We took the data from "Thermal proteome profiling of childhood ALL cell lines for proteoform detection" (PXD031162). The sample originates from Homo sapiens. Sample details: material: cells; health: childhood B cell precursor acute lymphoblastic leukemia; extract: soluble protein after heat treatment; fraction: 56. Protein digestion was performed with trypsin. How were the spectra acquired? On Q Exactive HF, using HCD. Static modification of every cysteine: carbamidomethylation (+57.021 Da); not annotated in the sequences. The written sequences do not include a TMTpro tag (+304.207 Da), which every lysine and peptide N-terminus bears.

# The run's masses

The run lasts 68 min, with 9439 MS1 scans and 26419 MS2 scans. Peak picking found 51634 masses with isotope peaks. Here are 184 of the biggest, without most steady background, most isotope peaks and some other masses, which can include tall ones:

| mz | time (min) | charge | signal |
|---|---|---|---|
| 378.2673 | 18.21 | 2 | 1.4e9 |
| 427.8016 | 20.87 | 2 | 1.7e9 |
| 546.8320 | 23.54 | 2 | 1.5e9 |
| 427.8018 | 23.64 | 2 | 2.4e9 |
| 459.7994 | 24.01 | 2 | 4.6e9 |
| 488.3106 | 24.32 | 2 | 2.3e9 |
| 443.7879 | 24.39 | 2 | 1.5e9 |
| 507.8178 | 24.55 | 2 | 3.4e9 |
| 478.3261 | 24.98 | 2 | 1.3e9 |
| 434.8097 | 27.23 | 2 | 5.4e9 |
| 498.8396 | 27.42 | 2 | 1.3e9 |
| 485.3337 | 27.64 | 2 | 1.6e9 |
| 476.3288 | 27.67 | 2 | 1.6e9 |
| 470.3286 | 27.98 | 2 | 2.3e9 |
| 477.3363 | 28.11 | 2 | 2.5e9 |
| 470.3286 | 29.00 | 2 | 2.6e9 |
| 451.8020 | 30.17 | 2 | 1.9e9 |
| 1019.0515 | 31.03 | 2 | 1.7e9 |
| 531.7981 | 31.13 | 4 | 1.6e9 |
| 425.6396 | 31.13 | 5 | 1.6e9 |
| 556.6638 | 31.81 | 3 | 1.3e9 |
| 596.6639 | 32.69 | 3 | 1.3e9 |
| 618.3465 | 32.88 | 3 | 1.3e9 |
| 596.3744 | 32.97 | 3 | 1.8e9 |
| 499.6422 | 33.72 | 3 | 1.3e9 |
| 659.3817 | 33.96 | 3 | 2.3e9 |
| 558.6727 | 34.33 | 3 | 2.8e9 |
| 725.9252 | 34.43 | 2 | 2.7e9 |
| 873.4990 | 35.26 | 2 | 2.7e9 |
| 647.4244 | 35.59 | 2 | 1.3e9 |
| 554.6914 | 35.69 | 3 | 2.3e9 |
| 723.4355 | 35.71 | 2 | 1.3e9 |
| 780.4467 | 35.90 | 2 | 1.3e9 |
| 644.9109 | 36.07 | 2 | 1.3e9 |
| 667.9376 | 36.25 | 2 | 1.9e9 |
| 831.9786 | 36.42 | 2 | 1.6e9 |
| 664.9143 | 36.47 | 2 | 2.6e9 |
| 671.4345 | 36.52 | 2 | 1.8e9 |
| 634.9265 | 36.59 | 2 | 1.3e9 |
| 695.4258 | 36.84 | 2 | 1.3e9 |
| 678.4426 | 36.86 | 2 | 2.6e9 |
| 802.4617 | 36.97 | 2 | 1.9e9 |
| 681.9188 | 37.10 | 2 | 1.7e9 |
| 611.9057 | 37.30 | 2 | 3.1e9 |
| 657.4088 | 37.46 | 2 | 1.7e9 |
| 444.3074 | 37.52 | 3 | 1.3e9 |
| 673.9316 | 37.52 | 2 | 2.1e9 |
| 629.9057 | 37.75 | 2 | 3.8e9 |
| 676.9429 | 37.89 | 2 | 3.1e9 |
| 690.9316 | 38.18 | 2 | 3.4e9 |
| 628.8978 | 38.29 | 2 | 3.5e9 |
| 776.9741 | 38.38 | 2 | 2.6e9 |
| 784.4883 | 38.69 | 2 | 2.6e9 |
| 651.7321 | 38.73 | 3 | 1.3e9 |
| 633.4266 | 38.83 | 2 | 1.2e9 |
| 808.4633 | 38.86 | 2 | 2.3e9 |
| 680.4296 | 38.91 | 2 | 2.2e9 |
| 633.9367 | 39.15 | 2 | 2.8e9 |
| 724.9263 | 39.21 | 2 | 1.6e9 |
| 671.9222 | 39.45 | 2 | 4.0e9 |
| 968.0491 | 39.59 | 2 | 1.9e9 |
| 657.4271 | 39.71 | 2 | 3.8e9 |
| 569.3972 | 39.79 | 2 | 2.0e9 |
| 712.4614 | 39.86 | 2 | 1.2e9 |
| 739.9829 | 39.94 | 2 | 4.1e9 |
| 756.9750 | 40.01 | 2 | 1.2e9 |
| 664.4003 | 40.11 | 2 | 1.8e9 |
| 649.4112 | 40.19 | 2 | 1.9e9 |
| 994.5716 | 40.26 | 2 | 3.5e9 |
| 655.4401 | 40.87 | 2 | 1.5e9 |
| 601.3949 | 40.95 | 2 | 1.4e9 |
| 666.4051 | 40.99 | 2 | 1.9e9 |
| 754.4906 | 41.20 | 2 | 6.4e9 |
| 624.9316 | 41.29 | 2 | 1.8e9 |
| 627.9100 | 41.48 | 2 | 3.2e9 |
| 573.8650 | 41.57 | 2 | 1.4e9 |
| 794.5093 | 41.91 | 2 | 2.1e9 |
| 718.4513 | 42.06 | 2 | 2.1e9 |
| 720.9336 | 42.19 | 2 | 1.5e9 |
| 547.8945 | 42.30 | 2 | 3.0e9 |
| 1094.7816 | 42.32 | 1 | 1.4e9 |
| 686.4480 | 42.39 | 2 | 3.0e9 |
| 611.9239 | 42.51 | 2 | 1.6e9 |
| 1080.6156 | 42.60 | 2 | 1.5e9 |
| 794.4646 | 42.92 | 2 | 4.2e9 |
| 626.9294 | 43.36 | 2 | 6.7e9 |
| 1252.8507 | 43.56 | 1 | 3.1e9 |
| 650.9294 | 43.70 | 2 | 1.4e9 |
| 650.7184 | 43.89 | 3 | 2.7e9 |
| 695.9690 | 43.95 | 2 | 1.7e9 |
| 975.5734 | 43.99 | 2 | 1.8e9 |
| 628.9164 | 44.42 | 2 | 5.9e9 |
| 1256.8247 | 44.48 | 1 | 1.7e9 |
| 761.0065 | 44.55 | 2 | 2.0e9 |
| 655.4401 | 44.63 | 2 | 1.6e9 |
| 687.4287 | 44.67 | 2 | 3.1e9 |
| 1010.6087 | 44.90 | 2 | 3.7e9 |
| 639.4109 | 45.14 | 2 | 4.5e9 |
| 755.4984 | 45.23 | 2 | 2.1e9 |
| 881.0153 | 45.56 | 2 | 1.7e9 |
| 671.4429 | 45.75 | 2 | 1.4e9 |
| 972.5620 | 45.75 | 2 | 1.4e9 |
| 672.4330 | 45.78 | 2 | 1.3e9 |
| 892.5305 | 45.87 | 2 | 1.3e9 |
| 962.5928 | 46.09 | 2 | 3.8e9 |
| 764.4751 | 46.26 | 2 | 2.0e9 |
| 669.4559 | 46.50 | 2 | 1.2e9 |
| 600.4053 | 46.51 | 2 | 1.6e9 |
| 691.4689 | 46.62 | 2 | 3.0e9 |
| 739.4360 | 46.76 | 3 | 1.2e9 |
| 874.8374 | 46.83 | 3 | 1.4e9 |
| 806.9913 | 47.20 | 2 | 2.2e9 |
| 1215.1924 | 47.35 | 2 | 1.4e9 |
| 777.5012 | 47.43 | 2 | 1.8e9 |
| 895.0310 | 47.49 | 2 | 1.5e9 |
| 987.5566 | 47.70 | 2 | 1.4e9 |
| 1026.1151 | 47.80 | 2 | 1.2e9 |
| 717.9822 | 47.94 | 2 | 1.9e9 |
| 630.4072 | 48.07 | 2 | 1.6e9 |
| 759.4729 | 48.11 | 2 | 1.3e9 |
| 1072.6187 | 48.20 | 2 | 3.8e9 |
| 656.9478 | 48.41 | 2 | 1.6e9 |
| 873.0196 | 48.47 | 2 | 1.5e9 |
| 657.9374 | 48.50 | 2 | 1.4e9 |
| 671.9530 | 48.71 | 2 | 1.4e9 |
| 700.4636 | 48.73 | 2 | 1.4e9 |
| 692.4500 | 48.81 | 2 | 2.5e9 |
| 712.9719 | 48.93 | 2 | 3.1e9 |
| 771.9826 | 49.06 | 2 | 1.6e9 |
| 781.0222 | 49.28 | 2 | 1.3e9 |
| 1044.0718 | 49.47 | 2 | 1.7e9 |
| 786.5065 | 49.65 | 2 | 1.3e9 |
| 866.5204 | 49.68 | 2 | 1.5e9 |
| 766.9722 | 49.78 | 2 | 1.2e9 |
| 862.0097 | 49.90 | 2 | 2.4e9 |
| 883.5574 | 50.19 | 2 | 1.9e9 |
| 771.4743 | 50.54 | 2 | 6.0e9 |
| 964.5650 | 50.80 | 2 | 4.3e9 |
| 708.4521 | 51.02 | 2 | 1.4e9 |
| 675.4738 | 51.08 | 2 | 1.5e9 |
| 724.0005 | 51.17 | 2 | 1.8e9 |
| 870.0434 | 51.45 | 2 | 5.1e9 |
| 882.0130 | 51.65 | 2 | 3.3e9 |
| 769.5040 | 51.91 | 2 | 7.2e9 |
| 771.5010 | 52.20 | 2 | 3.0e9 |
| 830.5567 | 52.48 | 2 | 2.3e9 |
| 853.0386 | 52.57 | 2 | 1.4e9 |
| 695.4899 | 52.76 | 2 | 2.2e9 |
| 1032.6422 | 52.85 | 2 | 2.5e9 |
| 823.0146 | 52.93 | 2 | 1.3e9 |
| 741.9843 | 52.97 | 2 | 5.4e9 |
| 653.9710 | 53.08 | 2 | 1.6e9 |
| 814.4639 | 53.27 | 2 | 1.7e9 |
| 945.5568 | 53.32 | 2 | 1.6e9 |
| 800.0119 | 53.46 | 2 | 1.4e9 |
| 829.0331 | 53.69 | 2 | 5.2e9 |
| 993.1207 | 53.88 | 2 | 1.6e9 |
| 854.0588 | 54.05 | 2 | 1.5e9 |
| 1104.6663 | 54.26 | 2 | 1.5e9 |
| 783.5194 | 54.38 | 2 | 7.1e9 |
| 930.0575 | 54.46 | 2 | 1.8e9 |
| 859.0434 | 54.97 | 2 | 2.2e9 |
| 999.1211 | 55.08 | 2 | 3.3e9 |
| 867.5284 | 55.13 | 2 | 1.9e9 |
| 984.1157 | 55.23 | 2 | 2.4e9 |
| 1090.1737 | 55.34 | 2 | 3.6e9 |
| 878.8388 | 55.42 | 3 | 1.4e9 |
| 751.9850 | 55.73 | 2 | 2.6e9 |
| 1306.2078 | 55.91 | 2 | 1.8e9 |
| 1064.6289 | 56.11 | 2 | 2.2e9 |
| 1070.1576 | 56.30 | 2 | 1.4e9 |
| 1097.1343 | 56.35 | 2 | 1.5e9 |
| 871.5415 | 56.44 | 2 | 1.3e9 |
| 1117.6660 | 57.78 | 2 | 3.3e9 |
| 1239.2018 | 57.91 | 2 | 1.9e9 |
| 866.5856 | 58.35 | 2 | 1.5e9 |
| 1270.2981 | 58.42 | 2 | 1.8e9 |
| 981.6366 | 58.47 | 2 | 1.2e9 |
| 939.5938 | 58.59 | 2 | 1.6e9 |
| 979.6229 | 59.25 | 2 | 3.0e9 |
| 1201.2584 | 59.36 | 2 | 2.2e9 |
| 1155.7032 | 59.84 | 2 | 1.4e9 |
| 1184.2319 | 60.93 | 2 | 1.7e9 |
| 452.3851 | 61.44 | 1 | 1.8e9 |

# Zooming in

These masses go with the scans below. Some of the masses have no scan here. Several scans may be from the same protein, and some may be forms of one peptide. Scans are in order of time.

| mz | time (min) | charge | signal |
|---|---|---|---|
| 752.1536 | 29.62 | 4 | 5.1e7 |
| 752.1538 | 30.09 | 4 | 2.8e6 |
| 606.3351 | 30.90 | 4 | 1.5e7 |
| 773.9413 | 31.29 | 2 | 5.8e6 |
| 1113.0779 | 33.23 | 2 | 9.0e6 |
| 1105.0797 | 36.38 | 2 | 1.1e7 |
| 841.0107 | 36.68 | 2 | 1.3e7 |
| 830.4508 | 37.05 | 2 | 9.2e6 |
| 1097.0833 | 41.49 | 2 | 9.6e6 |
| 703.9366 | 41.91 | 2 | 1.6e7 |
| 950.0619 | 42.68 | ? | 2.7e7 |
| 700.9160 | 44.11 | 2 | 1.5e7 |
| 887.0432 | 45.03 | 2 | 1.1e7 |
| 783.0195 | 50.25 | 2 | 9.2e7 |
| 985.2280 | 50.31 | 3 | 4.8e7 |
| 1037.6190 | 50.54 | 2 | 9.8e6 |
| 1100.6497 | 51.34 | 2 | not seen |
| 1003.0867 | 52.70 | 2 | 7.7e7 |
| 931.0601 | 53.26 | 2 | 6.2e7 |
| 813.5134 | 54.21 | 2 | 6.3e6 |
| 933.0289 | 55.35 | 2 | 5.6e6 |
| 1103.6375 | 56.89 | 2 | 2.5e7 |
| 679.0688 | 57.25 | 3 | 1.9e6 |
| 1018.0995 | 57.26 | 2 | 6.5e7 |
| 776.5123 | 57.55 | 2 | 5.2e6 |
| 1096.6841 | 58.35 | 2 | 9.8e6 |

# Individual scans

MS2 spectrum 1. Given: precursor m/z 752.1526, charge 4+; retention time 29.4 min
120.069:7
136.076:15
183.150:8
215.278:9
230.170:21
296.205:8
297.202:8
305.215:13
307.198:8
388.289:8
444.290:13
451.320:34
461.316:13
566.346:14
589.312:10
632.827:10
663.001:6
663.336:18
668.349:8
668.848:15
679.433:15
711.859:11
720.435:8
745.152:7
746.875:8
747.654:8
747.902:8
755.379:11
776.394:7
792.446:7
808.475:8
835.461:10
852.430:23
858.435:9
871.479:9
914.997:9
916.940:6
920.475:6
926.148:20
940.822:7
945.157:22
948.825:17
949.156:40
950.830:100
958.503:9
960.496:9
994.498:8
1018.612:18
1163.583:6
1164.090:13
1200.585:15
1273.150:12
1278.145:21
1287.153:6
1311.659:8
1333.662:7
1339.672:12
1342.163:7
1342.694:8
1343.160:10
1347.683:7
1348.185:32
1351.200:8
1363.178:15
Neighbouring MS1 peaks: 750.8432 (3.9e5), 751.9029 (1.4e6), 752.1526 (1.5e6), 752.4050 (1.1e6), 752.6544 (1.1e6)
Annotated peaks: y1 451.320 | y2 566.346 | y3 679.433 | y4 808.475 | y6 1018.612 | y12²⁺ 835.461 | b1 461.316 | b9²⁺ 589.312 | b10²⁺ 632.827 | b11²⁺ 668.349 | b12²⁺ 711.859 | b13²⁺ 755.379 | b17³⁺ 663.001 | b20²⁺ 1163.583 | precursor-NH3⁴⁺ 747.654 | Y immonium 136.076 | tag ion 305.215 | b17³⁺ iso1 663.336 | b11²⁺ iso1 668.848 | precursor-NH3⁴⁺ iso1 747.902 | b20²⁺ iso1 1164.090
Candidate: RPPSSSSSSSASSYTGRPIELDK picked at isotope +1 [good]
Source protein: Serine/threonine-protein kinase D2 (PRKD2, Q9BZL6)

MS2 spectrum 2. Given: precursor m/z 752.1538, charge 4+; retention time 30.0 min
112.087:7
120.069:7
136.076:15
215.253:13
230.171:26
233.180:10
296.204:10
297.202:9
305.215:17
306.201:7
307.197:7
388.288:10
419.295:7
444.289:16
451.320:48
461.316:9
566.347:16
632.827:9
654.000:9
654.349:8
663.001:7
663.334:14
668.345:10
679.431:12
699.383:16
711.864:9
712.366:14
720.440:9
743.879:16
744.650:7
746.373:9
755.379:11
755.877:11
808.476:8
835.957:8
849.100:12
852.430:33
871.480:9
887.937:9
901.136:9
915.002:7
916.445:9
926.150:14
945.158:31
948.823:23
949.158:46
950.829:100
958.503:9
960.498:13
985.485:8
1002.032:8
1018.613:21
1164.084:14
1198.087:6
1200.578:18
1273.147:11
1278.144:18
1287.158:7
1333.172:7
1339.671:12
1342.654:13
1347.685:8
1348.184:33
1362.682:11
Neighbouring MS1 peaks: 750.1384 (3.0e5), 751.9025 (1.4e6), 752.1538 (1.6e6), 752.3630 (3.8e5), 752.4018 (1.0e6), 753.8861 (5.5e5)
Annotated peaks: y1 451.320 | y2 566.347 | y3 679.431 | y4 808.476 | y6 1018.613 | b1 461.316 | b10²⁺ 632.827 | b11²⁺ 668.345 | b12²⁺ 711.864 | b13²⁺ 755.379 | b17³⁺ 663.001 | b13-H2O²⁺ 746.373 | b17-NH3²⁺ 985.485 | R-NH3 immonium 112.087 | Y immonium 136.076 | tag ion 305.215 | b17³⁺ iso1 663.334 | b12²⁺ iso1 712.366 | b13²⁺ iso1 755.877
Candidate: RPPSSSSSSSASSYTGRPIELDK picked at isotope +1 [tentative]
Source protein: Serine/threonine-protein kinase D2 (PRKD2, Q9BZL6), if the peptide is right

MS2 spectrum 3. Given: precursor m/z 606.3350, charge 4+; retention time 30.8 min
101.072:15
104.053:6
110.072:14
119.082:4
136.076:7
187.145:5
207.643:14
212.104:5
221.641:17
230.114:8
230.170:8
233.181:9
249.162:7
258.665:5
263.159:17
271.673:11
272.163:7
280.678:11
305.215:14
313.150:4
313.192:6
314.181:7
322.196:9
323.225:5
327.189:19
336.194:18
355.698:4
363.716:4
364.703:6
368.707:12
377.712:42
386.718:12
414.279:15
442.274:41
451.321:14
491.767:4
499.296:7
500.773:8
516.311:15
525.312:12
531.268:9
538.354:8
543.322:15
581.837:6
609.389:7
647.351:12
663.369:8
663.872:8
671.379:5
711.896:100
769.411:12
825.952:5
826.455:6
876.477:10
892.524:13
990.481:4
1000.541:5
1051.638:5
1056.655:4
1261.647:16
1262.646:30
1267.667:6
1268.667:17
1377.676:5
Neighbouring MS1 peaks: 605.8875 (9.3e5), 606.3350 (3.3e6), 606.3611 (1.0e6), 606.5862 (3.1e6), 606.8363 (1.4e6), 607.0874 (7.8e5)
Annotated peaks: y1 451.321 | y2 538.354 | y3 609.389 | y5 892.524 | y7²⁺ 581.837 | y8²⁺ 663.369 | y9²⁺ 711.896 | y10²⁺ 769.411 | y11²⁺ 825.952 | y12²⁺ 876.477 | b1 442.274 | b1²⁺ 221.641 | b2 543.322 | b2²⁺ 272.163 | b3 671.379 | b3²⁺ 336.194 | b4²⁺ 386.718 | b6 1000.541 | b6²⁺ 500.773 | b2-H2O 525.312 | b2-H2O²⁺ 263.159 | b3-H2O²⁺ 327.189 | b4-H2O²⁺ 377.712 | b6-H2O²⁺ 491.767 | a1 414.279 | TQ-H2O internal 212.104 | TQ internal 230.114 | PYNR internal 531.268 | Q immonium 101.072 | H immonium 110.072 | Y immonium 136.076 | tag ion 305.215 | y8²⁺ iso1 663.872 | y11²⁺ iso1 826.455
Candidate: HTQTLDPYNRPWASK [firm]
Source protein: Zinc finger protein 318 (ZNF318, Q5VUA4)

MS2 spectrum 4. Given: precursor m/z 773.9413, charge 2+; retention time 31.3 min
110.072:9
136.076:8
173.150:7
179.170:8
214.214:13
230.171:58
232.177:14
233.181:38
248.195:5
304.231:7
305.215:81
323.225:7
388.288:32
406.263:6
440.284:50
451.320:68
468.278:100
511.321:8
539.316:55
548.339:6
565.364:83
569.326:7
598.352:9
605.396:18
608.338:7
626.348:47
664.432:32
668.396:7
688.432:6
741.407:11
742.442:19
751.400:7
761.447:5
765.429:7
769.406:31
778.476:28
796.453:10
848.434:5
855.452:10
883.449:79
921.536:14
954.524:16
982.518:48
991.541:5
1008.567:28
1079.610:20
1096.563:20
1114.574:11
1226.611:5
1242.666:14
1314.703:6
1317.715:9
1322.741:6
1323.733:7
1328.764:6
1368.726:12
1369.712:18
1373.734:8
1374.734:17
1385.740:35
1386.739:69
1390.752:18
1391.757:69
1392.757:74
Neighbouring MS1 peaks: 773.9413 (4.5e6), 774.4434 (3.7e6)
Annotated peaks: y1 451.320 | y2 565.364 | y3 664.432 | y4 778.476 | y5 921.536 | y6 1008.567 | y7 1079.610 | b1 468.278 | b2 539.316 | b3 626.348 | b4 769.406 | b5 883.449 | b6 982.518 | b7 1096.563 | y2-NH3 548.339 | y4-NH3 761.447 | y6-NH3 991.541 | b3-H2O 608.338 | b4-H2O 751.400 | a1 440.284 | a2 511.321 | a3 598.352 | a4 741.407 | a5 855.452 | a6 954.524 | precursor-NH3²⁺ 765.429 | Y immonium 136.076 | tag ion 305.215
Candidate: YASE(+14.02)NVNK [good]
Source protein: Ras-related protein Rab-1A (RAB1A, P62820) (or a close relative)

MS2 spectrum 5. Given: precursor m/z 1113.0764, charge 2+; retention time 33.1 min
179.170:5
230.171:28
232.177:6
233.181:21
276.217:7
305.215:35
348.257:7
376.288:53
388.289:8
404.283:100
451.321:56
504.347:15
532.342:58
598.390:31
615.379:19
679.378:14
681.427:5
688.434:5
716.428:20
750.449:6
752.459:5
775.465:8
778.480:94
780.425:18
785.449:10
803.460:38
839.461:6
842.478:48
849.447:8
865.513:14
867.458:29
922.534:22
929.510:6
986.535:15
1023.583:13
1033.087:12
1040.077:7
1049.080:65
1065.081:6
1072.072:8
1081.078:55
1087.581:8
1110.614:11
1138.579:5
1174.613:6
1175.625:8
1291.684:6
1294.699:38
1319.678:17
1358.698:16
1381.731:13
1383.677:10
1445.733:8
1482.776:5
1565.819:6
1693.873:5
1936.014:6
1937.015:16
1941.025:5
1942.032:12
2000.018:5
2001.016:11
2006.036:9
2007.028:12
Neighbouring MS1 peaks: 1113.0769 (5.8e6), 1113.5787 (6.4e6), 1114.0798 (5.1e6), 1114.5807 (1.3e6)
Annotated peaks: y1 451.321 | y2 598.390 | y4 842.478 | y5 929.510 | y6 986.535 | y7 1087.581 | y8 1174.613 | y10 1358.698 | y11 1445.733 | b1 404.283 | b2 532.342 | b3 679.378 | b4 780.425 | b5 867.458 | b8 1138.579 | b11 1383.677 | y3-CH4SO 681.427 | y4-CH4SO 778.480 | y5-CH4SO 865.513 | y6-CH4SO 922.534 | y7-CH4SO 1023.583 | y8-CH4SO 1110.614 | y10-CH4SO 1294.699 | y11-CH4SO 1381.731 | y12-CH4SO 1482.776 | b3-CH4SO 615.379 | b4-CH4SO 716.428 | b5-CH4SO 803.460 | b5-H2O 849.447 | b9-CH4SO 1175.625 | b11-CH4SO 1319.678 | a1 376.288 | a2 504.347 | a5 839.461 | precursor-CH4SO²⁺ 1081.078 | tag ion 305.215
Candidate: VQM(+15.99)TSPSSTGSPM(+15.99)FK [firm]
Source protein: Nuclear pore complex protein Nup153 (NUP153, P49790)

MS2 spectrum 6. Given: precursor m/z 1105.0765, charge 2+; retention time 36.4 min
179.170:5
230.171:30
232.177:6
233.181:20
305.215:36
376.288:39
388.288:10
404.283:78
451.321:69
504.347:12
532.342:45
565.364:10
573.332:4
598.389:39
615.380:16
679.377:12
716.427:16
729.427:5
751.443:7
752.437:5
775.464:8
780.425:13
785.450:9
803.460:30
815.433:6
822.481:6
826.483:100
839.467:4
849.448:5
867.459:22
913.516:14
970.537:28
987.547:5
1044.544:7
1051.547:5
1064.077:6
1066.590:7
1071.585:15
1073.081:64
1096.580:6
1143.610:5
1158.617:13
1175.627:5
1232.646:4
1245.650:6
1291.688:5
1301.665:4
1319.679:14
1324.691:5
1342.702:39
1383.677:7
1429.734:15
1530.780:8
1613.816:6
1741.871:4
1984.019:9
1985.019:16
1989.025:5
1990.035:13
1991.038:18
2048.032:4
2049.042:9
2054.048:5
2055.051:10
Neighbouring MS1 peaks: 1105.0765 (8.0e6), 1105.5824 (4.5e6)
Compared with scan 5, this peptide measures about 16.00 Da lighter. Recurring here: that scan's b1, b2, b3, b4, b5, b11, y1 and y2. Moved by the same mass: that scan's y4 to 826.483, y5 to 913.516, y6 to 970.537, y7 to 1071.585, y8 to 1158.617.
Annotated peaks: y1 451.321 | y2 598.389 | y3 729.427 | y4 826.483 | y5 913.516 | y6 970.537 | y7 1071.585 | y8 1158.617 | y9 1245.650 | y10 1342.702 | y11 1429.734 | y12 1530.780 | b1 404.283 | b2 532.342 | b3 679.377 | b4 780.425 | b5 867.459 | b7 1051.547 | b11 1383.677 | y10-H2O 1324.691 | y13-CH4SO 1613.816 | y14-CH4SO 1741.871 | b3-CH4SO 615.380 | b4-CH4SO 716.427 | b5-CH4SO 803.460 | b5-H2O 849.448 | b7-CH4SO 987.547 | b9-CH4SO 1175.627 | b10-CH4SO 1232.646 | b11-CH4SO 1319.679 | a1 376.288 | a2 504.347 | a5 839.467 | precursor-CH4SO²⁺ 1073.081 | tag ion 305.215
Candidate: VQM(+15.99)TSPSSTGSPMFK [firm]
Source protein: Nuclear pore complex protein Nup153 (NUP153, P49790)

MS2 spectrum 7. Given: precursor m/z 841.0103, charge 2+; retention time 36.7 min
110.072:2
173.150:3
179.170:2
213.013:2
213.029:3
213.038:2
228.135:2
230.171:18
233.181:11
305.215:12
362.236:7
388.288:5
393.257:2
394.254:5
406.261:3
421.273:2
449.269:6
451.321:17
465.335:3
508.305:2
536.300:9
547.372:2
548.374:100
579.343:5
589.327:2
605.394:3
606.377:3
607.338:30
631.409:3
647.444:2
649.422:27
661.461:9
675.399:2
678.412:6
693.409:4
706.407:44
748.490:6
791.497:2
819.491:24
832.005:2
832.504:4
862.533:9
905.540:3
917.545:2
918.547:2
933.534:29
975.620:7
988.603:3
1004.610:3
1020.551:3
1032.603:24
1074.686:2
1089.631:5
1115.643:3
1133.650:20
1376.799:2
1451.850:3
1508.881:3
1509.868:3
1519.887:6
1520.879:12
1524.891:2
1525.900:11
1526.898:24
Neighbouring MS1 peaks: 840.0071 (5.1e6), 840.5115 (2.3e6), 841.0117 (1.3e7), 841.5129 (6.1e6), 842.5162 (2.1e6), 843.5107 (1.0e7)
Annotated peaks: y1 451.321 | y2 548.374 | y3 649.422 | y4 748.490 | y5 862.533 | y6 975.620 | y7 1074.686 | b1 362.236 | b2 449.269 | b3 536.300 | b4 607.338 | b5 706.407 | b6 819.491 | b7 933.534 | b8 1032.603 | b9 1133.650 | y3-H2O 631.409 | b4-H2O 589.327 | b9-H2O 1115.643 | a2 421.273 | a3 508.305 | a4 579.343 | a5 678.412 | a6 791.497 | a7 905.540 | a8 1004.610 | precursor-H2O²⁺ 832.005 | precursor-NH3²⁺ 832.504 | LN internal 228.135 | tag ion 305.215
Candidate: GSSAVLNVTPK [firm]
Source protein: DENN domain-containing protein 3 (DENND3, A2RUS2)

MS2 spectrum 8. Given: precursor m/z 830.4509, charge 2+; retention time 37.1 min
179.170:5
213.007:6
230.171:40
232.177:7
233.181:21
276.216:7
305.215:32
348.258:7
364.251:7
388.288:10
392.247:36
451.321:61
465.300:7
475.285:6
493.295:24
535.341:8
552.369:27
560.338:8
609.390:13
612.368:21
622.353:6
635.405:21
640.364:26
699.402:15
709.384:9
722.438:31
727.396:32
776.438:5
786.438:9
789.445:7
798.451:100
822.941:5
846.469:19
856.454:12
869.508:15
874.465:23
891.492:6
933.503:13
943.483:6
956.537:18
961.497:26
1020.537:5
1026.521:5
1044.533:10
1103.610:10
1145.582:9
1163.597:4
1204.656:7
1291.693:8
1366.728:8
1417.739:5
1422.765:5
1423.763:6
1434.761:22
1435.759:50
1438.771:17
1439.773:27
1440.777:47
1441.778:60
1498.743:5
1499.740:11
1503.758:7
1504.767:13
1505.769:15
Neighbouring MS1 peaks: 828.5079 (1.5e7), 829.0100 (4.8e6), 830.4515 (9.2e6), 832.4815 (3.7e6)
Annotated peaks: y1 451.321 | y2 552.369 | y3 699.402 | y4 786.438 | y5 933.503 | y6 1020.537 | b1 392.247 | b2 493.295 | b3 640.364 | b4 727.396 | b5 874.465 | b6 961.497 | y2-NH3 535.341 | y3-CH4SO 635.405 | y4-CH4SO 722.438 | y5-CH4SO 869.508 | y6-CH4SO 956.537 | y7-CH4SO 1103.610 | y8-CH4SO 1204.656 | b2-H2O 475.285 | b3-H2O 622.353 | b4-H2O 709.384 | b5-H2O 856.454 | b6-H2O 943.483 | b7-CH4SO 1044.533 | b8-CH4SO 1145.582 | a1 364.251 | a2 465.300 | a3 612.368 | a5 846.469 | precursor-CH4SO²⁺ 798.451 | tag ion 305.215
Candidate: STFSFSM(+15.99)TK [firm]
Source protein: Nuclear pore complex protein Nup153 (NUP153, P49790)

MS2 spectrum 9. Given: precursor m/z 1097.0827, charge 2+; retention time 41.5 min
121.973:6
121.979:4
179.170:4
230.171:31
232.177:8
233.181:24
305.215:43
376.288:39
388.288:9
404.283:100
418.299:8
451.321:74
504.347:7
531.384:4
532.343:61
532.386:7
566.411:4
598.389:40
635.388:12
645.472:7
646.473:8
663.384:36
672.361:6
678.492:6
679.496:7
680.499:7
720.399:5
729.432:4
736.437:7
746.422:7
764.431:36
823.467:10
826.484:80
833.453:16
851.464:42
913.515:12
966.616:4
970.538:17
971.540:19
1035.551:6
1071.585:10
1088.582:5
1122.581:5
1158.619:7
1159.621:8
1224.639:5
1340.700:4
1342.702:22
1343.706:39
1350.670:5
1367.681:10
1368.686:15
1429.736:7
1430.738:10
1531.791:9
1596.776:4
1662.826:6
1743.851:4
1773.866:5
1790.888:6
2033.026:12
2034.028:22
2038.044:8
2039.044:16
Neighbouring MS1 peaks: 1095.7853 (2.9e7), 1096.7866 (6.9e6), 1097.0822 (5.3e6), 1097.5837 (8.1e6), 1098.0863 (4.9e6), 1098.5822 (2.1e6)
Compared with scan 6, the neutral mass is about 15.99 Da lighter. The peaks in common include that scan's y3, y4, y5, y6, y7, y8, y10 and y11. Shifted by that mass: scan 6's b3 to 663.384, b4 to 764.431, b5 to 851.464, b7 to 1035.551, b11 to 1367.681.
Annotated peaks: y1 451.321 | y2 598.389 | y3 729.432 | y4 826.484 | y5 913.515 | y6 970.538 | y7 1071.585 | y8 1158.619 | y10 1342.702 | y11 1429.736 | b1 404.283 | b2 532.343 | b3 663.384 | b4 764.431 | b5 851.464 | b7 1035.551 | b8 1122.581 | b11 1367.681 | b4-H2O 746.422 | b5-H2O 833.453 | a1 376.288 | a2 504.347 | a3 635.388 | a4 736.437 | a5 823.467 | tag ion 305.215 | y6 iso1 971.540 | y8 iso1 1159.621 | b11 iso1 1368.686 | y11 iso1 1430.738
Candidate: VQMTSPSSTGSPMFK [firm]
Source protein: Nuclear pore complex protein Nup153 (NUP153, P49790)

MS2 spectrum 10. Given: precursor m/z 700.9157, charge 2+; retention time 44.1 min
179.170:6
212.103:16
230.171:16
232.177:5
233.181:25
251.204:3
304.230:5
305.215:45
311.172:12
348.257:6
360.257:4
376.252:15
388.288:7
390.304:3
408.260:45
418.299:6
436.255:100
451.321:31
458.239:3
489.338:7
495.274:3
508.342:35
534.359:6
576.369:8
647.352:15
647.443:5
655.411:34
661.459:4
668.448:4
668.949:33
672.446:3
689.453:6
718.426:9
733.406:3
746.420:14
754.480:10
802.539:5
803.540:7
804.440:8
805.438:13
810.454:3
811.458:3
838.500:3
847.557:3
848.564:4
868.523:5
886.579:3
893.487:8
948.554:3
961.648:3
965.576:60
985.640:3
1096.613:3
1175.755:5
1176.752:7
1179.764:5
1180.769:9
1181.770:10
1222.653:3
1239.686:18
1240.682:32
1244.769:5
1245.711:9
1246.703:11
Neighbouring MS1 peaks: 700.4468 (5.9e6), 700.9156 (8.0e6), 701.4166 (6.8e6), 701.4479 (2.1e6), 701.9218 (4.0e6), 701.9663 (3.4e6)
Annotated peaks: y1 451.321 | y2 508.342 | y3 655.411 | y4 754.480 | y5 868.523 | y6 965.576 | b1 436.255 | b3 647.352 | b4 746.420 | b5 893.487 | y6-NH3 948.554 | a1 408.260 | a4 718.426 | PN internal 212.103 | PNV internal 311.172 | PNVF internal 458.239 | tag ion 305.215
Candidate: MPNVFGK [firm]
Source protein: EH domain-containing protein 1 (EHD1, Q9H4M9)

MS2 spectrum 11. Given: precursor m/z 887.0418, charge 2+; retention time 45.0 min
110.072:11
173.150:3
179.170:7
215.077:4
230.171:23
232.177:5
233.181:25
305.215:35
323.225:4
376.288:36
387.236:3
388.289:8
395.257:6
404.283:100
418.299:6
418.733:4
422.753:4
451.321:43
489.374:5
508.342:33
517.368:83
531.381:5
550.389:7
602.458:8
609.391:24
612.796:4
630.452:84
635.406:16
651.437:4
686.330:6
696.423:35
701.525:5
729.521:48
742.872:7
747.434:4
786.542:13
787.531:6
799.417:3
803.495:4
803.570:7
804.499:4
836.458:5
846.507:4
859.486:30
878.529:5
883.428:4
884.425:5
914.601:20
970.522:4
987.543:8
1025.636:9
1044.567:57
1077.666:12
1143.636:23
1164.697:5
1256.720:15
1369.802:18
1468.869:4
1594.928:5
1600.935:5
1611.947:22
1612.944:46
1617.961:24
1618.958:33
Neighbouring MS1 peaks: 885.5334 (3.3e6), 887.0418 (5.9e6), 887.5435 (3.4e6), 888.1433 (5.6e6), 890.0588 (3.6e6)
Annotated peaks: y1 451.321 | y2 508.342 | y3 609.391 | y4 696.423 | y5 859.486 | y6 987.543 | y7 1044.567 | y8 1143.636 | y9 1256.720 | y10 1369.802 | b1 404.283 | b2 517.368 | b3 630.452 | b4 729.521 | b5 786.542 | b6 914.601 | b7 1077.666 | b8 1164.697 | y6-NH3 970.522 | a1 376.288 | a2 489.374 | a3 602.458 | a4 701.525 | precursor-NH3²⁺ 878.529 | tag ion 305.215
Candidate: VLLVGQYSTGK [firm]
Source protein: EH domain-containing protein 1 (EHD1, Q9H4M9) (or a close relative)

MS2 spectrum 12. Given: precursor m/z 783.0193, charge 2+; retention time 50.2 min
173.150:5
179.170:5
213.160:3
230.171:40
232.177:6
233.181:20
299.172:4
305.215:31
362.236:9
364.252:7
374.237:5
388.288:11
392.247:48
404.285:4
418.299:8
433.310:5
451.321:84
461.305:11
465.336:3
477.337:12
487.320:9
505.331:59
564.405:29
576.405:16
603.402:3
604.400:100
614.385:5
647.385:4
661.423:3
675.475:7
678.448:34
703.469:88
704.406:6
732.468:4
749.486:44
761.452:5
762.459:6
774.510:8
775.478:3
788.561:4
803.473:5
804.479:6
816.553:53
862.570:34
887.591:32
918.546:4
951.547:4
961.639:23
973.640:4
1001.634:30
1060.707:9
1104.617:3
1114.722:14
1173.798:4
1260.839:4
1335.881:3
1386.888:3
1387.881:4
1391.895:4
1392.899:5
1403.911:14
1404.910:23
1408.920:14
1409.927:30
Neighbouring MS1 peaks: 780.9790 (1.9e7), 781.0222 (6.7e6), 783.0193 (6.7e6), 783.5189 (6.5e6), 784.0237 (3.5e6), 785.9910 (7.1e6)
Annotated peaks: y1 451.321 | y2 564.405 | y3 678.448 | y4 749.486 | y5 862.570 | y6 961.639 | y7 1060.707 | y8 1173.798 | b1 392.247 | b2 505.331 | b3 604.400 | b4 703.469 | b5 816.553 | b6 887.591 | b7 1001.634 | b8 1114.722 | y1-H2O 433.310 | y3-NH3 661.423 | b2-H2O 487.320 | a1 364.252 | a2 477.337 | a3 576.405 | a4 675.475 | a5 788.561 | a7 973.640 | precursor-NH3²⁺ 774.510 | LV internal 213.160 | LAN internal 299.172 | tag ion 305.215
Candidate: SLVVLANIK [firm]
Source protein: Acetyl-CoA acetyltransferase, mitochondrial (ACAT1, P24752)

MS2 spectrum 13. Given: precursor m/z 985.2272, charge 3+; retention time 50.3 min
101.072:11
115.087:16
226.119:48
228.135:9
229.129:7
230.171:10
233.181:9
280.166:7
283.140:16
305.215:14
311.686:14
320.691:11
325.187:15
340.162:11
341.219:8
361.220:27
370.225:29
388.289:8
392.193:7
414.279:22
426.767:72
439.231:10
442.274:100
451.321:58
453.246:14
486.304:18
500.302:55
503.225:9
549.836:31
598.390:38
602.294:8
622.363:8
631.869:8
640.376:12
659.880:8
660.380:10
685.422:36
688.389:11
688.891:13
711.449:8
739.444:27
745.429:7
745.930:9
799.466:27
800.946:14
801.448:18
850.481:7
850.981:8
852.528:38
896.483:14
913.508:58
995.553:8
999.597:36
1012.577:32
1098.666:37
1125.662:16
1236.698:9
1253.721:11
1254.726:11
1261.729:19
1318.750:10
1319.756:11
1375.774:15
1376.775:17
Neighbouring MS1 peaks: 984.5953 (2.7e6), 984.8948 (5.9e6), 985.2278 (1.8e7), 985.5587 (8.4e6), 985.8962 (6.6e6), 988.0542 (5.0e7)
Annotated peaks: y1 451.321 | y2 598.390 | y3 685.422 | y4 799.466 | y5 913.508 | y6 1012.577 | y7 1125.662 | y8 1253.721 | b1 442.274 | b3 640.376 | b3²⁺ 320.691 | b4 739.444 | b4²⁺ 370.225 | b5 852.528 | b5²⁺ 426.767 | b6 999.597 | b6²⁺ 500.302 | b7 1098.666 | b7²⁺ 549.836 | b8 1261.729 | b9 1318.750 | b9²⁺ 659.880 | b10 1375.774 | b10²⁺ 688.389 | b12²⁺ 800.946 | b13²⁺ 850.481 | y5-NH3 896.483 | y6-NH3 995.553 | y8-NH3 1236.698 | b3-H2O 622.363 | b3-H2O²⁺ 311.686 | b4-H2O²⁺ 361.220 | a1 414.279 | a4 711.449 | PQ internal 226.119 | QV internal 228.135 | GPQ internal 283.140 | PQV internal 325.187 | GGPQ internal 340.162 | VQL internal 341.219 | PQVQ internal 453.246 | Q immonium 101.072 | tag ion 305.215 | b9²⁺ iso1 660.380 | b10²⁺ iso1 688.891 | b12²⁺ iso1 801.448 | b13²⁺ iso1 850.981 | y8 iso1 1254.726 | b9 iso1 1319.756 | b10 iso1 1376.775
Candidate: HPTVLFVYGGPQVQLVNNSFK picked at isotope +1 [firm]
Source protein: Dipeptidyl peptidase 9 (DPP9, Q86TI2)

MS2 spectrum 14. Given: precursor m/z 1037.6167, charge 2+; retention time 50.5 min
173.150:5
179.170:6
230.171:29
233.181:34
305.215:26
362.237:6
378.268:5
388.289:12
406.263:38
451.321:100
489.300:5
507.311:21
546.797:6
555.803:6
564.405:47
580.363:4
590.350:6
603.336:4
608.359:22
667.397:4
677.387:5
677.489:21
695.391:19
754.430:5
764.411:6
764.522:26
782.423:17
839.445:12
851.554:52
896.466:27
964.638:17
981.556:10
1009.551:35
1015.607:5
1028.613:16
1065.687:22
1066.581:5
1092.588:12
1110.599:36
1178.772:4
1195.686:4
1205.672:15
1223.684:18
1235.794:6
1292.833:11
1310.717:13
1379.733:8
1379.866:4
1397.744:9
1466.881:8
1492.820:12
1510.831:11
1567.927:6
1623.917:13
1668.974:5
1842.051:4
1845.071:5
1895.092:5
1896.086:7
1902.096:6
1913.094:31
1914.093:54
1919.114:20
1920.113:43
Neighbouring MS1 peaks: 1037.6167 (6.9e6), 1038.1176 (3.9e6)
Annotated peaks: y1 451.321 | y2 564.405 | y3 677.489 | y4 764.522 | y5 851.554 | y6 964.638 | y7 1065.687 | y8 1178.772 | y9 1235.794 | y12 1466.881 | y13 1567.927 | y14 1668.974 | b1 406.263 | b2 507.311 | b3 608.359 | b4 695.391 | b5 782.423 | b6 839.445 | b7 896.466 | b8 1009.551 | b9 1110.599 | b10 1223.684 | b11 1310.717 | b12 1397.744 | b13 1510.831 | b14 1623.917 | b2-H2O 489.300 | b3-H2O 590.350 | b4-H2O 677.387 | b5-H2O 764.411 | b9-H2O 1092.588 | b10-H2O 1205.672 | b12-H2O 1379.733 | b13-H2O 1492.820 | a1 378.268 | a3 580.363 | a4 667.397 | a5 754.430 | a8 981.556 | a10 1195.686 | precursor-H2O²⁺ 1028.613 | tag ion 305.215
Candidate: TTTSSGGLTISSLLK [firm]
Source protein: Vacuolar protein sorting-associated protein 53 homolog (VPS53, Q5VIR6)

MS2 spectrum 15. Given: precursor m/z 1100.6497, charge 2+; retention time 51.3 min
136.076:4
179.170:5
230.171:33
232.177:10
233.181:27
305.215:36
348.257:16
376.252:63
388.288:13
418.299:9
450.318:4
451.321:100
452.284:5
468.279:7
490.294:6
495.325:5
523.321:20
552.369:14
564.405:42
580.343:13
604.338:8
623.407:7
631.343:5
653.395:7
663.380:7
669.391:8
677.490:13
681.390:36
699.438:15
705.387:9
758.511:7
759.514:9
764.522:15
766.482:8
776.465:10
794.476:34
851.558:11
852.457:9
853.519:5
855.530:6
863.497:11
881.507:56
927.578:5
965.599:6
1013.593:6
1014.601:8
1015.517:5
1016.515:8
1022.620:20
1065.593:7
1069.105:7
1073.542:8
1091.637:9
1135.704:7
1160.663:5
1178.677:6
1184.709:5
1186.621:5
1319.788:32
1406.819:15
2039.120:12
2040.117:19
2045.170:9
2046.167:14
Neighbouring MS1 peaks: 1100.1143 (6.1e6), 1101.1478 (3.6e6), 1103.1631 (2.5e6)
Annotated peaks: y1 451.321 | y2 564.405 | y3 677.490 | y4 764.522 | y5 851.558 | y6 965.599 | y7 1022.620 | y8 1135.704 | y10 1319.788 | y11 1406.819 | b1 376.252 | b2 523.321 | b3 580.343 | b4 681.390 | b5 794.476 | b6 881.507 | b8 1065.593 | b9 1178.677 | b4-H2O 663.380 | b5-H2O 776.465 | b6-H2O 863.497 | b9-H2O 1160.663 | a1 348.257 | a2 495.325 | a4 653.395 | a5 766.482 | precursor-H2O²⁺ 1091.637 | tag ion 305.215
Candidate: AFGTLSPSLGNSSILK [firm]
Source protein: Nuclear pore complex protein Nup153 (NUP153, P49790)

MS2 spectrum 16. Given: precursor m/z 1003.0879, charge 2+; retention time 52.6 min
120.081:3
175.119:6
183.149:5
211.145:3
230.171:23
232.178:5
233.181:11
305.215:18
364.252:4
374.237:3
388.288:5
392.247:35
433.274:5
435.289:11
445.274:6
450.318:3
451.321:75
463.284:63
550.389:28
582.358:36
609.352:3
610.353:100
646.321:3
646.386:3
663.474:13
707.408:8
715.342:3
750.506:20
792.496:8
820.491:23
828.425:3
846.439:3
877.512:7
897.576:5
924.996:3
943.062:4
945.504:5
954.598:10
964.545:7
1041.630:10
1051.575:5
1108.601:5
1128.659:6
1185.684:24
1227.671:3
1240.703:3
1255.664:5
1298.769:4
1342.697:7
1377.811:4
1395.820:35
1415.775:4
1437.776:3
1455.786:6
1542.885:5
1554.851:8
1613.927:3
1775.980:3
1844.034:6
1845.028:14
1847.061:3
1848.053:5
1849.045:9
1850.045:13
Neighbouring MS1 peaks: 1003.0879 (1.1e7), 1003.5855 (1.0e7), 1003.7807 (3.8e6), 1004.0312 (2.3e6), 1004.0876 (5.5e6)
Annotated peaks: y1 451.321 | y2 550.389 | y3 663.474 | y4 750.506 | y5 897.576 | y6 954.598 | y7 1041.630 | y8 1128.659 | y9 1185.684 | y10 1298.769 | y11 1395.820 | y12 1542.885 | y13 1613.927 | b1 392.247 | b2 463.284 | b3 610.353 | b4 707.408 | b5 820.491 | b6 877.512 | b7 964.545 | b8 1051.575 | b9 1108.601 | b10 1255.664 | b11 1342.697 | b12 1455.786 | b13 1554.851 | y11-H2O 1377.811 | b2-H2O 445.274 | b12-H2O 1437.776 | a1 364.252 | a2 435.289 | a3 582.358 | a5 792.496 | a10 1227.671 | PI-CO internal 183.149 | PI internal 211.145 | F immonium 120.081 | tag ion 305.215
Candidate: SAFPIGSSGFSLVK [firm]
Source protein: Nuclear pore complex protein Nup153 (NUP153, P49790)

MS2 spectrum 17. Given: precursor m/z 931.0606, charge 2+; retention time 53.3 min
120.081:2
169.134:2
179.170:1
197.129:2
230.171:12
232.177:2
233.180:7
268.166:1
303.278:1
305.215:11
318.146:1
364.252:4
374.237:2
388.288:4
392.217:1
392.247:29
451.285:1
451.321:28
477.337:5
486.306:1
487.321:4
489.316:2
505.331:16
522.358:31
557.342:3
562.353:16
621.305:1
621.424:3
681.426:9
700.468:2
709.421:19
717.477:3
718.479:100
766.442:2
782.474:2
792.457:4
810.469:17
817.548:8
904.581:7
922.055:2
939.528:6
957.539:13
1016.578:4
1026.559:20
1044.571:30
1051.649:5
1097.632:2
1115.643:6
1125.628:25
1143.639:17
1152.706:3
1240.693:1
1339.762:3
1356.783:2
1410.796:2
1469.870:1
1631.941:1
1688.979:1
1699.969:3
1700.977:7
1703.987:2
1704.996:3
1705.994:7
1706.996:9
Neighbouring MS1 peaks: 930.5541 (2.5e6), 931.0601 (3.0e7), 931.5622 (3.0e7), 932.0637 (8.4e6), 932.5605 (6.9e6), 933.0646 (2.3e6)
Annotated peaks: y1 451.321 | y2 522.358 | y3 621.424 | y4 718.479 | y5 817.548 | y6 904.581 | y7 1051.649 | y8 1152.706 | y10 1356.783 | y11 1469.870 | b1 392.247 | b2 505.331 | b3 562.353 | b4 709.421 | b5 810.469 | b6 957.539 | b7 1044.571 | b8 1143.639 | b9 1240.693 | b10 1339.762 | b11 1410.796 | y4-H2O 700.468 | b2-H2O 487.321 | b5-H2O 792.457 | b6-H2O 939.528 | b7-H2O 1026.559 | b8-H2O 1125.628 | a1 364.252 | a2 477.337 | a4 681.426 | a5 782.474 | a7 1016.578 | a8 1115.643 | precursor-H2O²⁺ 922.055 | VP-CO internal 169.134 | VP internal 197.129 | PVA internal 268.166 | F immonium 120.081 | tag ion 305.215
Candidate: SIGFTFSVPVAK [firm]
Source protein: Nuclear pore complex protein Nup153 (NUP153, P49790)

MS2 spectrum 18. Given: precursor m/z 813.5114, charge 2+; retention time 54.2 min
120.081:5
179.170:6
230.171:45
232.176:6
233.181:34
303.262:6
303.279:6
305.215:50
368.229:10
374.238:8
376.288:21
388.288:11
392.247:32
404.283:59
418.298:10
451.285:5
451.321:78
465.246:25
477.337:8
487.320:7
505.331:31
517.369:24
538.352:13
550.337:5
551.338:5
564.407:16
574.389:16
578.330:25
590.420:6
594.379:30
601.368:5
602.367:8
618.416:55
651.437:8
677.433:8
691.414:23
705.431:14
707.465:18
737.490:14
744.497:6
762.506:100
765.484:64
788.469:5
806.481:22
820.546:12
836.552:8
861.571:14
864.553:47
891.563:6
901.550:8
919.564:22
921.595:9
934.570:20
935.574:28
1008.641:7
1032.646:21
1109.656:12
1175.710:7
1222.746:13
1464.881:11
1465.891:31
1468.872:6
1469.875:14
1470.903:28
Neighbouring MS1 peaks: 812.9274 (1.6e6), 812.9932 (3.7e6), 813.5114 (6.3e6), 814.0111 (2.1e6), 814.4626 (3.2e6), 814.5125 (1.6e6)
Annotated peaks: none made
Candidate: unassigned

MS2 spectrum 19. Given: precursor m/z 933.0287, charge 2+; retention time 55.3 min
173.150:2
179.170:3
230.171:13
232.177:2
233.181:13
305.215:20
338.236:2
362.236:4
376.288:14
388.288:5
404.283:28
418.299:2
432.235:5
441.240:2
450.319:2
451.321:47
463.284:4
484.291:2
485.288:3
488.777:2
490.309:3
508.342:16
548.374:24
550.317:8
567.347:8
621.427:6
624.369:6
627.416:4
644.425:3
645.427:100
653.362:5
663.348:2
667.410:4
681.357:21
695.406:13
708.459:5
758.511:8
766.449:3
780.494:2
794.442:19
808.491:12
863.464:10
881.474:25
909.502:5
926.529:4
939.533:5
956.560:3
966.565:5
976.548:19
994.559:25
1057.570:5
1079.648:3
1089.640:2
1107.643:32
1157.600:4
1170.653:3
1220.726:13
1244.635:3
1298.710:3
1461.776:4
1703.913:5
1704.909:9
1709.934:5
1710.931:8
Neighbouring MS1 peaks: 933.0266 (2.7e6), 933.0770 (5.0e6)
Annotated peaks: y1 451.321 | y2 508.342 | y3 621.427 | y4 708.459 | y5 926.529 | y6 1057.570 | y7 1170.653 | y9 1298.710 | y10 1461.776 | b1 404.283 | b2 567.347 | b3 624.369 | b4 695.406 | b5 808.491 | b6 939.533 | b7 1157.600 | b8 1244.635 | y5-NH3 909.502 | a1 376.288 | a4 667.410 | a5 780.494 | tag ion 305.215
Candidate: VYGALMW(+31.99)SLGK [good]
Source protein: EH domain-containing protein 1 (EHD1, Q9H4M9) (or a close relative)

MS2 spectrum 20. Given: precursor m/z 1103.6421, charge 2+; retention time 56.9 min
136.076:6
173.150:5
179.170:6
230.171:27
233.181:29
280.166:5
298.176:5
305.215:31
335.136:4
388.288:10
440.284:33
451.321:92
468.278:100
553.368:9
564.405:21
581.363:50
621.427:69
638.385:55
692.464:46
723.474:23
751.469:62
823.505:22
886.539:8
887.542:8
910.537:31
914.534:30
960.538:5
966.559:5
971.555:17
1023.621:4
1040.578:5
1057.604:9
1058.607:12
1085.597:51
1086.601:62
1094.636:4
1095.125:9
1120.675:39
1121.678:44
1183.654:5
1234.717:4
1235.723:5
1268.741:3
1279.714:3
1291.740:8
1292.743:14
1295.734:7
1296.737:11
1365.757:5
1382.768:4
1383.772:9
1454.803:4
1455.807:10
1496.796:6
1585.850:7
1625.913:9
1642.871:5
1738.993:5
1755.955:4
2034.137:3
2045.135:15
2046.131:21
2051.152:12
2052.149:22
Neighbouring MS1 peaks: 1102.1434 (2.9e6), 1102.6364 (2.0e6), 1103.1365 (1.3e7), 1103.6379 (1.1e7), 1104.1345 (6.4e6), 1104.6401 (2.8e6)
Annotated peaks: y1 451.321 | y2 564.405 | y3 621.427 | y4 692.464 | y5 823.505 | y6 910.537 | y7 1023.621 | y8 1120.675 | y9 1234.717 | y10 1291.740 | y11 1454.803 | b1 468.278 | b2 581.363 | b3 638.385 | b4 751.469 | b5 914.534 | b6 971.555 | b7 1085.597 | b9 1295.734 | b10 1382.768 | a1 440.284 | a2 553.368 | a4 723.474 | a5 886.539 | a7 1057.604 | PLS-H2O internal 280.166 | PLS internal 298.176 | YGN internal 335.136 | Y immonium 136.076 | tag ion 305.215 | a5 iso1 887.542 | a7 iso1 1058.607 | b7 iso1 1086.601 | y8 iso1 1121.678 | y9 iso1 1235.723 | y10 iso1 1292.743 | b9 iso1 1296.737 | b10 iso1 1383.772 | y11 iso1 1455.807
Candidate: YLGLYGNPLSMAGLK picked at isotope +1 [firm]
Source protein: Leucine-rich repeat-containing protein 14 (LRRC14, Q15048)

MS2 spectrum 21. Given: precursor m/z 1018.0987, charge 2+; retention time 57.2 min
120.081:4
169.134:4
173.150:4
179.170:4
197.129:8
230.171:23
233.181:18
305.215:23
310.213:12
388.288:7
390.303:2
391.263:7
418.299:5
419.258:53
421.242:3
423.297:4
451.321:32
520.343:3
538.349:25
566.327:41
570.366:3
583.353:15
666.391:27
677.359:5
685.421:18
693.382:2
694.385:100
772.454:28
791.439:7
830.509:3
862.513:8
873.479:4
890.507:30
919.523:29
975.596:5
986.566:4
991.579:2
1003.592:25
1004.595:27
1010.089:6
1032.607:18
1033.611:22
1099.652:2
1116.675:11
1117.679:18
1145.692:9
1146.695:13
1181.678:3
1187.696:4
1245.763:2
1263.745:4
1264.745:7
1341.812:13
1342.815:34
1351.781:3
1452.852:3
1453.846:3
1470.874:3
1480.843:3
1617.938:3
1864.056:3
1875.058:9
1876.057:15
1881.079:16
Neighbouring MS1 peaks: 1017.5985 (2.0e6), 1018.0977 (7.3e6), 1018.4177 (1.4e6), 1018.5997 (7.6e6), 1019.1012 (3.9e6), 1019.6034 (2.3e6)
Annotated peaks: y1 451.321 | y2 538.349 | y3 685.421 | y4 772.454 | y5 919.523 | y6 1032.607 | y7 1145.692 | y9 1341.812 | b1 419.258 | b2 566.327 | b3 694.385 | b4 791.439 | b5 890.507 | b6 1003.592 | b7 1116.675 | b8 1263.745 | y2-H2O 520.343 | y10-NH3 1452.852 | b3-NH3 677.359 | b5-NH3 873.479 | b6-NH3 986.566 | b7-NH3 1099.652 | a1 391.263 | a3 666.391 | a5 862.513 | a6 975.596 | PV-CO internal 169.134 | PV internal 197.129 | PVI internal 310.213 | PVII internal 423.297 | PVIIF internal 570.366 | F immonium 120.081 | tag ion 305.215 | b6 iso1 1004.595 | y6 iso1 1033.611 | y10-NH3 iso1 1453.846
Candidate: NFQPVIIFSFSK [firm]
Source protein: Exosome RNA helicase MTR4 (MTREX, P42285)

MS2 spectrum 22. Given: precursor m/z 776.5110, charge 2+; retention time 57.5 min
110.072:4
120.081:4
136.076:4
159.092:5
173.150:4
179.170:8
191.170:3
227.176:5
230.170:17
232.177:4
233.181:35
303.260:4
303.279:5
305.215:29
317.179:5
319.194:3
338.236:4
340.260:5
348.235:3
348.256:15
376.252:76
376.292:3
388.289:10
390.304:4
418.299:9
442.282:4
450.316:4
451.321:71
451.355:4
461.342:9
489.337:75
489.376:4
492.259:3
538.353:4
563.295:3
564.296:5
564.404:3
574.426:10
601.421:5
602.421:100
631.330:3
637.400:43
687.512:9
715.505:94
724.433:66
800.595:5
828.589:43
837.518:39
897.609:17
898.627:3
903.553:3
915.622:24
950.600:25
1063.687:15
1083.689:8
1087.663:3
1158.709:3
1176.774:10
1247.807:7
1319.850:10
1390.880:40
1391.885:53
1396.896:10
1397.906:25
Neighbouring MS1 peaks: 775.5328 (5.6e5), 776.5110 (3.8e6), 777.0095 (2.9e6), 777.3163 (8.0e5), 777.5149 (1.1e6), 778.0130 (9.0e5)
Annotated peaks: y1 451.321 | y2 637.400 | y3 724.433 | y4 837.518 | y5 950.600 | y6 1063.687 | y7 1176.774 | b1 376.252 | b2 489.337 | b3 602.421 | b4 715.505 | b5 828.589 | b6 915.622 | b6-H2O 897.609 | b7-H2O 1083.689 | a1 348.256 | a2 461.342 | a3 574.426 | a4 687.512 | a5 800.595 | LL internal 227.176 | LLL internal 340.260 | W immonium 159.092 | tag ion 305.215
Candidate: ALLLLSWK [firm]
Source protein: Dipeptidyl peptidase 9 (DPP9, Q86TI2)

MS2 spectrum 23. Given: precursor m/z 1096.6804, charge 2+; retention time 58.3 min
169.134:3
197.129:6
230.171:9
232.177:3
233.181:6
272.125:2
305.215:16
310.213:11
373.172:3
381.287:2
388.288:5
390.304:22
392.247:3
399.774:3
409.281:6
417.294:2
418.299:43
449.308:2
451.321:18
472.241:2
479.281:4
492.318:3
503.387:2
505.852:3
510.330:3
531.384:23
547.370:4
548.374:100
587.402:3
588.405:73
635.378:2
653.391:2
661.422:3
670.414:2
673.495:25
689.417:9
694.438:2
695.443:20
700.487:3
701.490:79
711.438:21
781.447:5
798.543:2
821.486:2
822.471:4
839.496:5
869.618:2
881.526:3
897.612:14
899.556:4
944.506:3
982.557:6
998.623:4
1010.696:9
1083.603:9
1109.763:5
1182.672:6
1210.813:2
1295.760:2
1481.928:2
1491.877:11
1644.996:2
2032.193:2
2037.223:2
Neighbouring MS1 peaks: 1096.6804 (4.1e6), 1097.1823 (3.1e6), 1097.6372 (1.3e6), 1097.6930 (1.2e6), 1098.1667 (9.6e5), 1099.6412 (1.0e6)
Annotated peaks: y1 451.321 | y2 548.374 | y3 711.438 | y4 839.496 | y5 982.557 | y6 1083.603 | y7 1182.672 | y8 1295.760 | y10 1491.877 | b1 418.299 | b2 531.384 | b3 588.405 | b4 701.490 | b5 798.543 | b6 897.612 | b7 1010.696 | b8 1109.763 | b9 1210.813 | b11 1481.928 | b12 1644.996 | y4-H2O 821.486 | y4-NH3 822.471 | a1 390.304 | a2 503.387 | a4 673.495 | a6 869.618 | PV-CO internal 169.134 | PV internal 197.129 | E(+14.02)Q internal 272.125 | IPV internal 310.213 | TE(+14.02)Q internal 373.172 | PVIV internal 409.281 | VTE(+14.02)Q internal 472.241 | PVIVT internal 510.330 | PVIVTE(+14.02) internal 653.391 | tag ion 305.215
Candidate: ILGIPVIVTE(+14.02)QYPK [good]
Source protein: Isochorismatase domain-containing protein 1 (ISOC1, Q96CN7)

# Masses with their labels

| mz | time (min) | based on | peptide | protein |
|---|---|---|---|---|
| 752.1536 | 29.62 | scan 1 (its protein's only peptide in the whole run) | RPPSSSSSSSASSYTGRPIELDK picked at isotope +1 | PRKD2 (rests on one peptide) |
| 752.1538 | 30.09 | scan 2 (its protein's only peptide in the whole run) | RPPSSSSSSSASSYTGRPIELDK picked at isotope +1 (uncertain) | PRKD2, if the peptide is right (rests on one peptide) |
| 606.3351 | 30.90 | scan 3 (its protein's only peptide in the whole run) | HTQTLDPYNRPWASK | ZNF318 (rests on one peptide) |
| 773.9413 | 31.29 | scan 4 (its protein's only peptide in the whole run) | YASE(+14.02)NVNK | RAB1A (or a close relative) (rests on one peptide) |
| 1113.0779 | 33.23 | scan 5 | VQM(+15.99)TSPSSTGSPM(+15.99)FK | NUP153 |
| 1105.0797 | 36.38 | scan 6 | VQM(+15.99)TSPSSTGSPMFK | NUP153 |
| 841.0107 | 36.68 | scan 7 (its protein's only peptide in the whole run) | GSSAVLNVTPK | DENND3 (rests on one peptide) |
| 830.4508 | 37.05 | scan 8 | STFSFSM(+15.99)TK | NUP153 |
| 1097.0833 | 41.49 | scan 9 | VQMTSPSSTGSPMFK | NUP153 |
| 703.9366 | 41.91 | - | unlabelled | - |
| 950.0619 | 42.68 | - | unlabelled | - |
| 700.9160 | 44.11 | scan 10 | MPNVFGK | EHD1 |
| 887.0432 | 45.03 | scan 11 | VLLVGQYSTGK | EHD1 (or a close relative) |
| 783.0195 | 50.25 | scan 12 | SLVVLANIK | ACAT1 |
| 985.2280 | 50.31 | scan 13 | HPTVLFVYGGPQVQLVNNSFK picked at isotope +1 | DPP9 |
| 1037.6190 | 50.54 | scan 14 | TTTSSGGLTISSLLK | VPS53 |
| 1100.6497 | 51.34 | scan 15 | AFGTLSPSLGNSSILK | NUP153 |
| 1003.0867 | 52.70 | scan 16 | SAFPIGSSGFSLVK | NUP153 |
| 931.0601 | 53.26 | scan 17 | SIGFTFSVPVAK | NUP153 |
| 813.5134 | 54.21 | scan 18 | unlabelled | - |
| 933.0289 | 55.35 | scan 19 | VYGALMW(+31.99)SLGK | EHD1 (or a close relative) |
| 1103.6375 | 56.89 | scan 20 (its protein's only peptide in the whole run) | YLGLYGNPLSMAGLK picked at isotope +1 | LRRC14 (rests on one peptide) |
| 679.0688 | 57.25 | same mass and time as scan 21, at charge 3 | NFQPVIIFSFSK | MTREX |
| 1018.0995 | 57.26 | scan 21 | NFQPVIIFSFSK | MTREX |
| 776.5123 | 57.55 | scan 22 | ALLLLSWK | DPP9 |
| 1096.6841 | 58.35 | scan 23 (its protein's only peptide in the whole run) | ILGIPVIVTE(+14.02)QYPK | ISOC1 (rests on one peptide) |

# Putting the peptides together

- Scans 5, 6, 8, 9, 15, 16 and 17: 5 peptides of Nuclear pore complex protein Nup153 (NUP153, P49790). These scans cover residues 154-167, 235-250, 512-526, 544-555 and 1149-1157 of its 1475 residues.
- Scans 10, 11 and 19: 3 peptides of EH domain-containing protein 1 (EHD1, Q9H4M9). These scans cover residues 61-71, 232-242 and 318-324 of its 534 residues. 2 of the peptides could also come from a close relative.
- Scans 13 and 22: 2 peptides of Dipeptidyl peptidase 9 (DPP9, Q86TI2). These scans cover residues 99-106 and 637-657 of its 863 residues.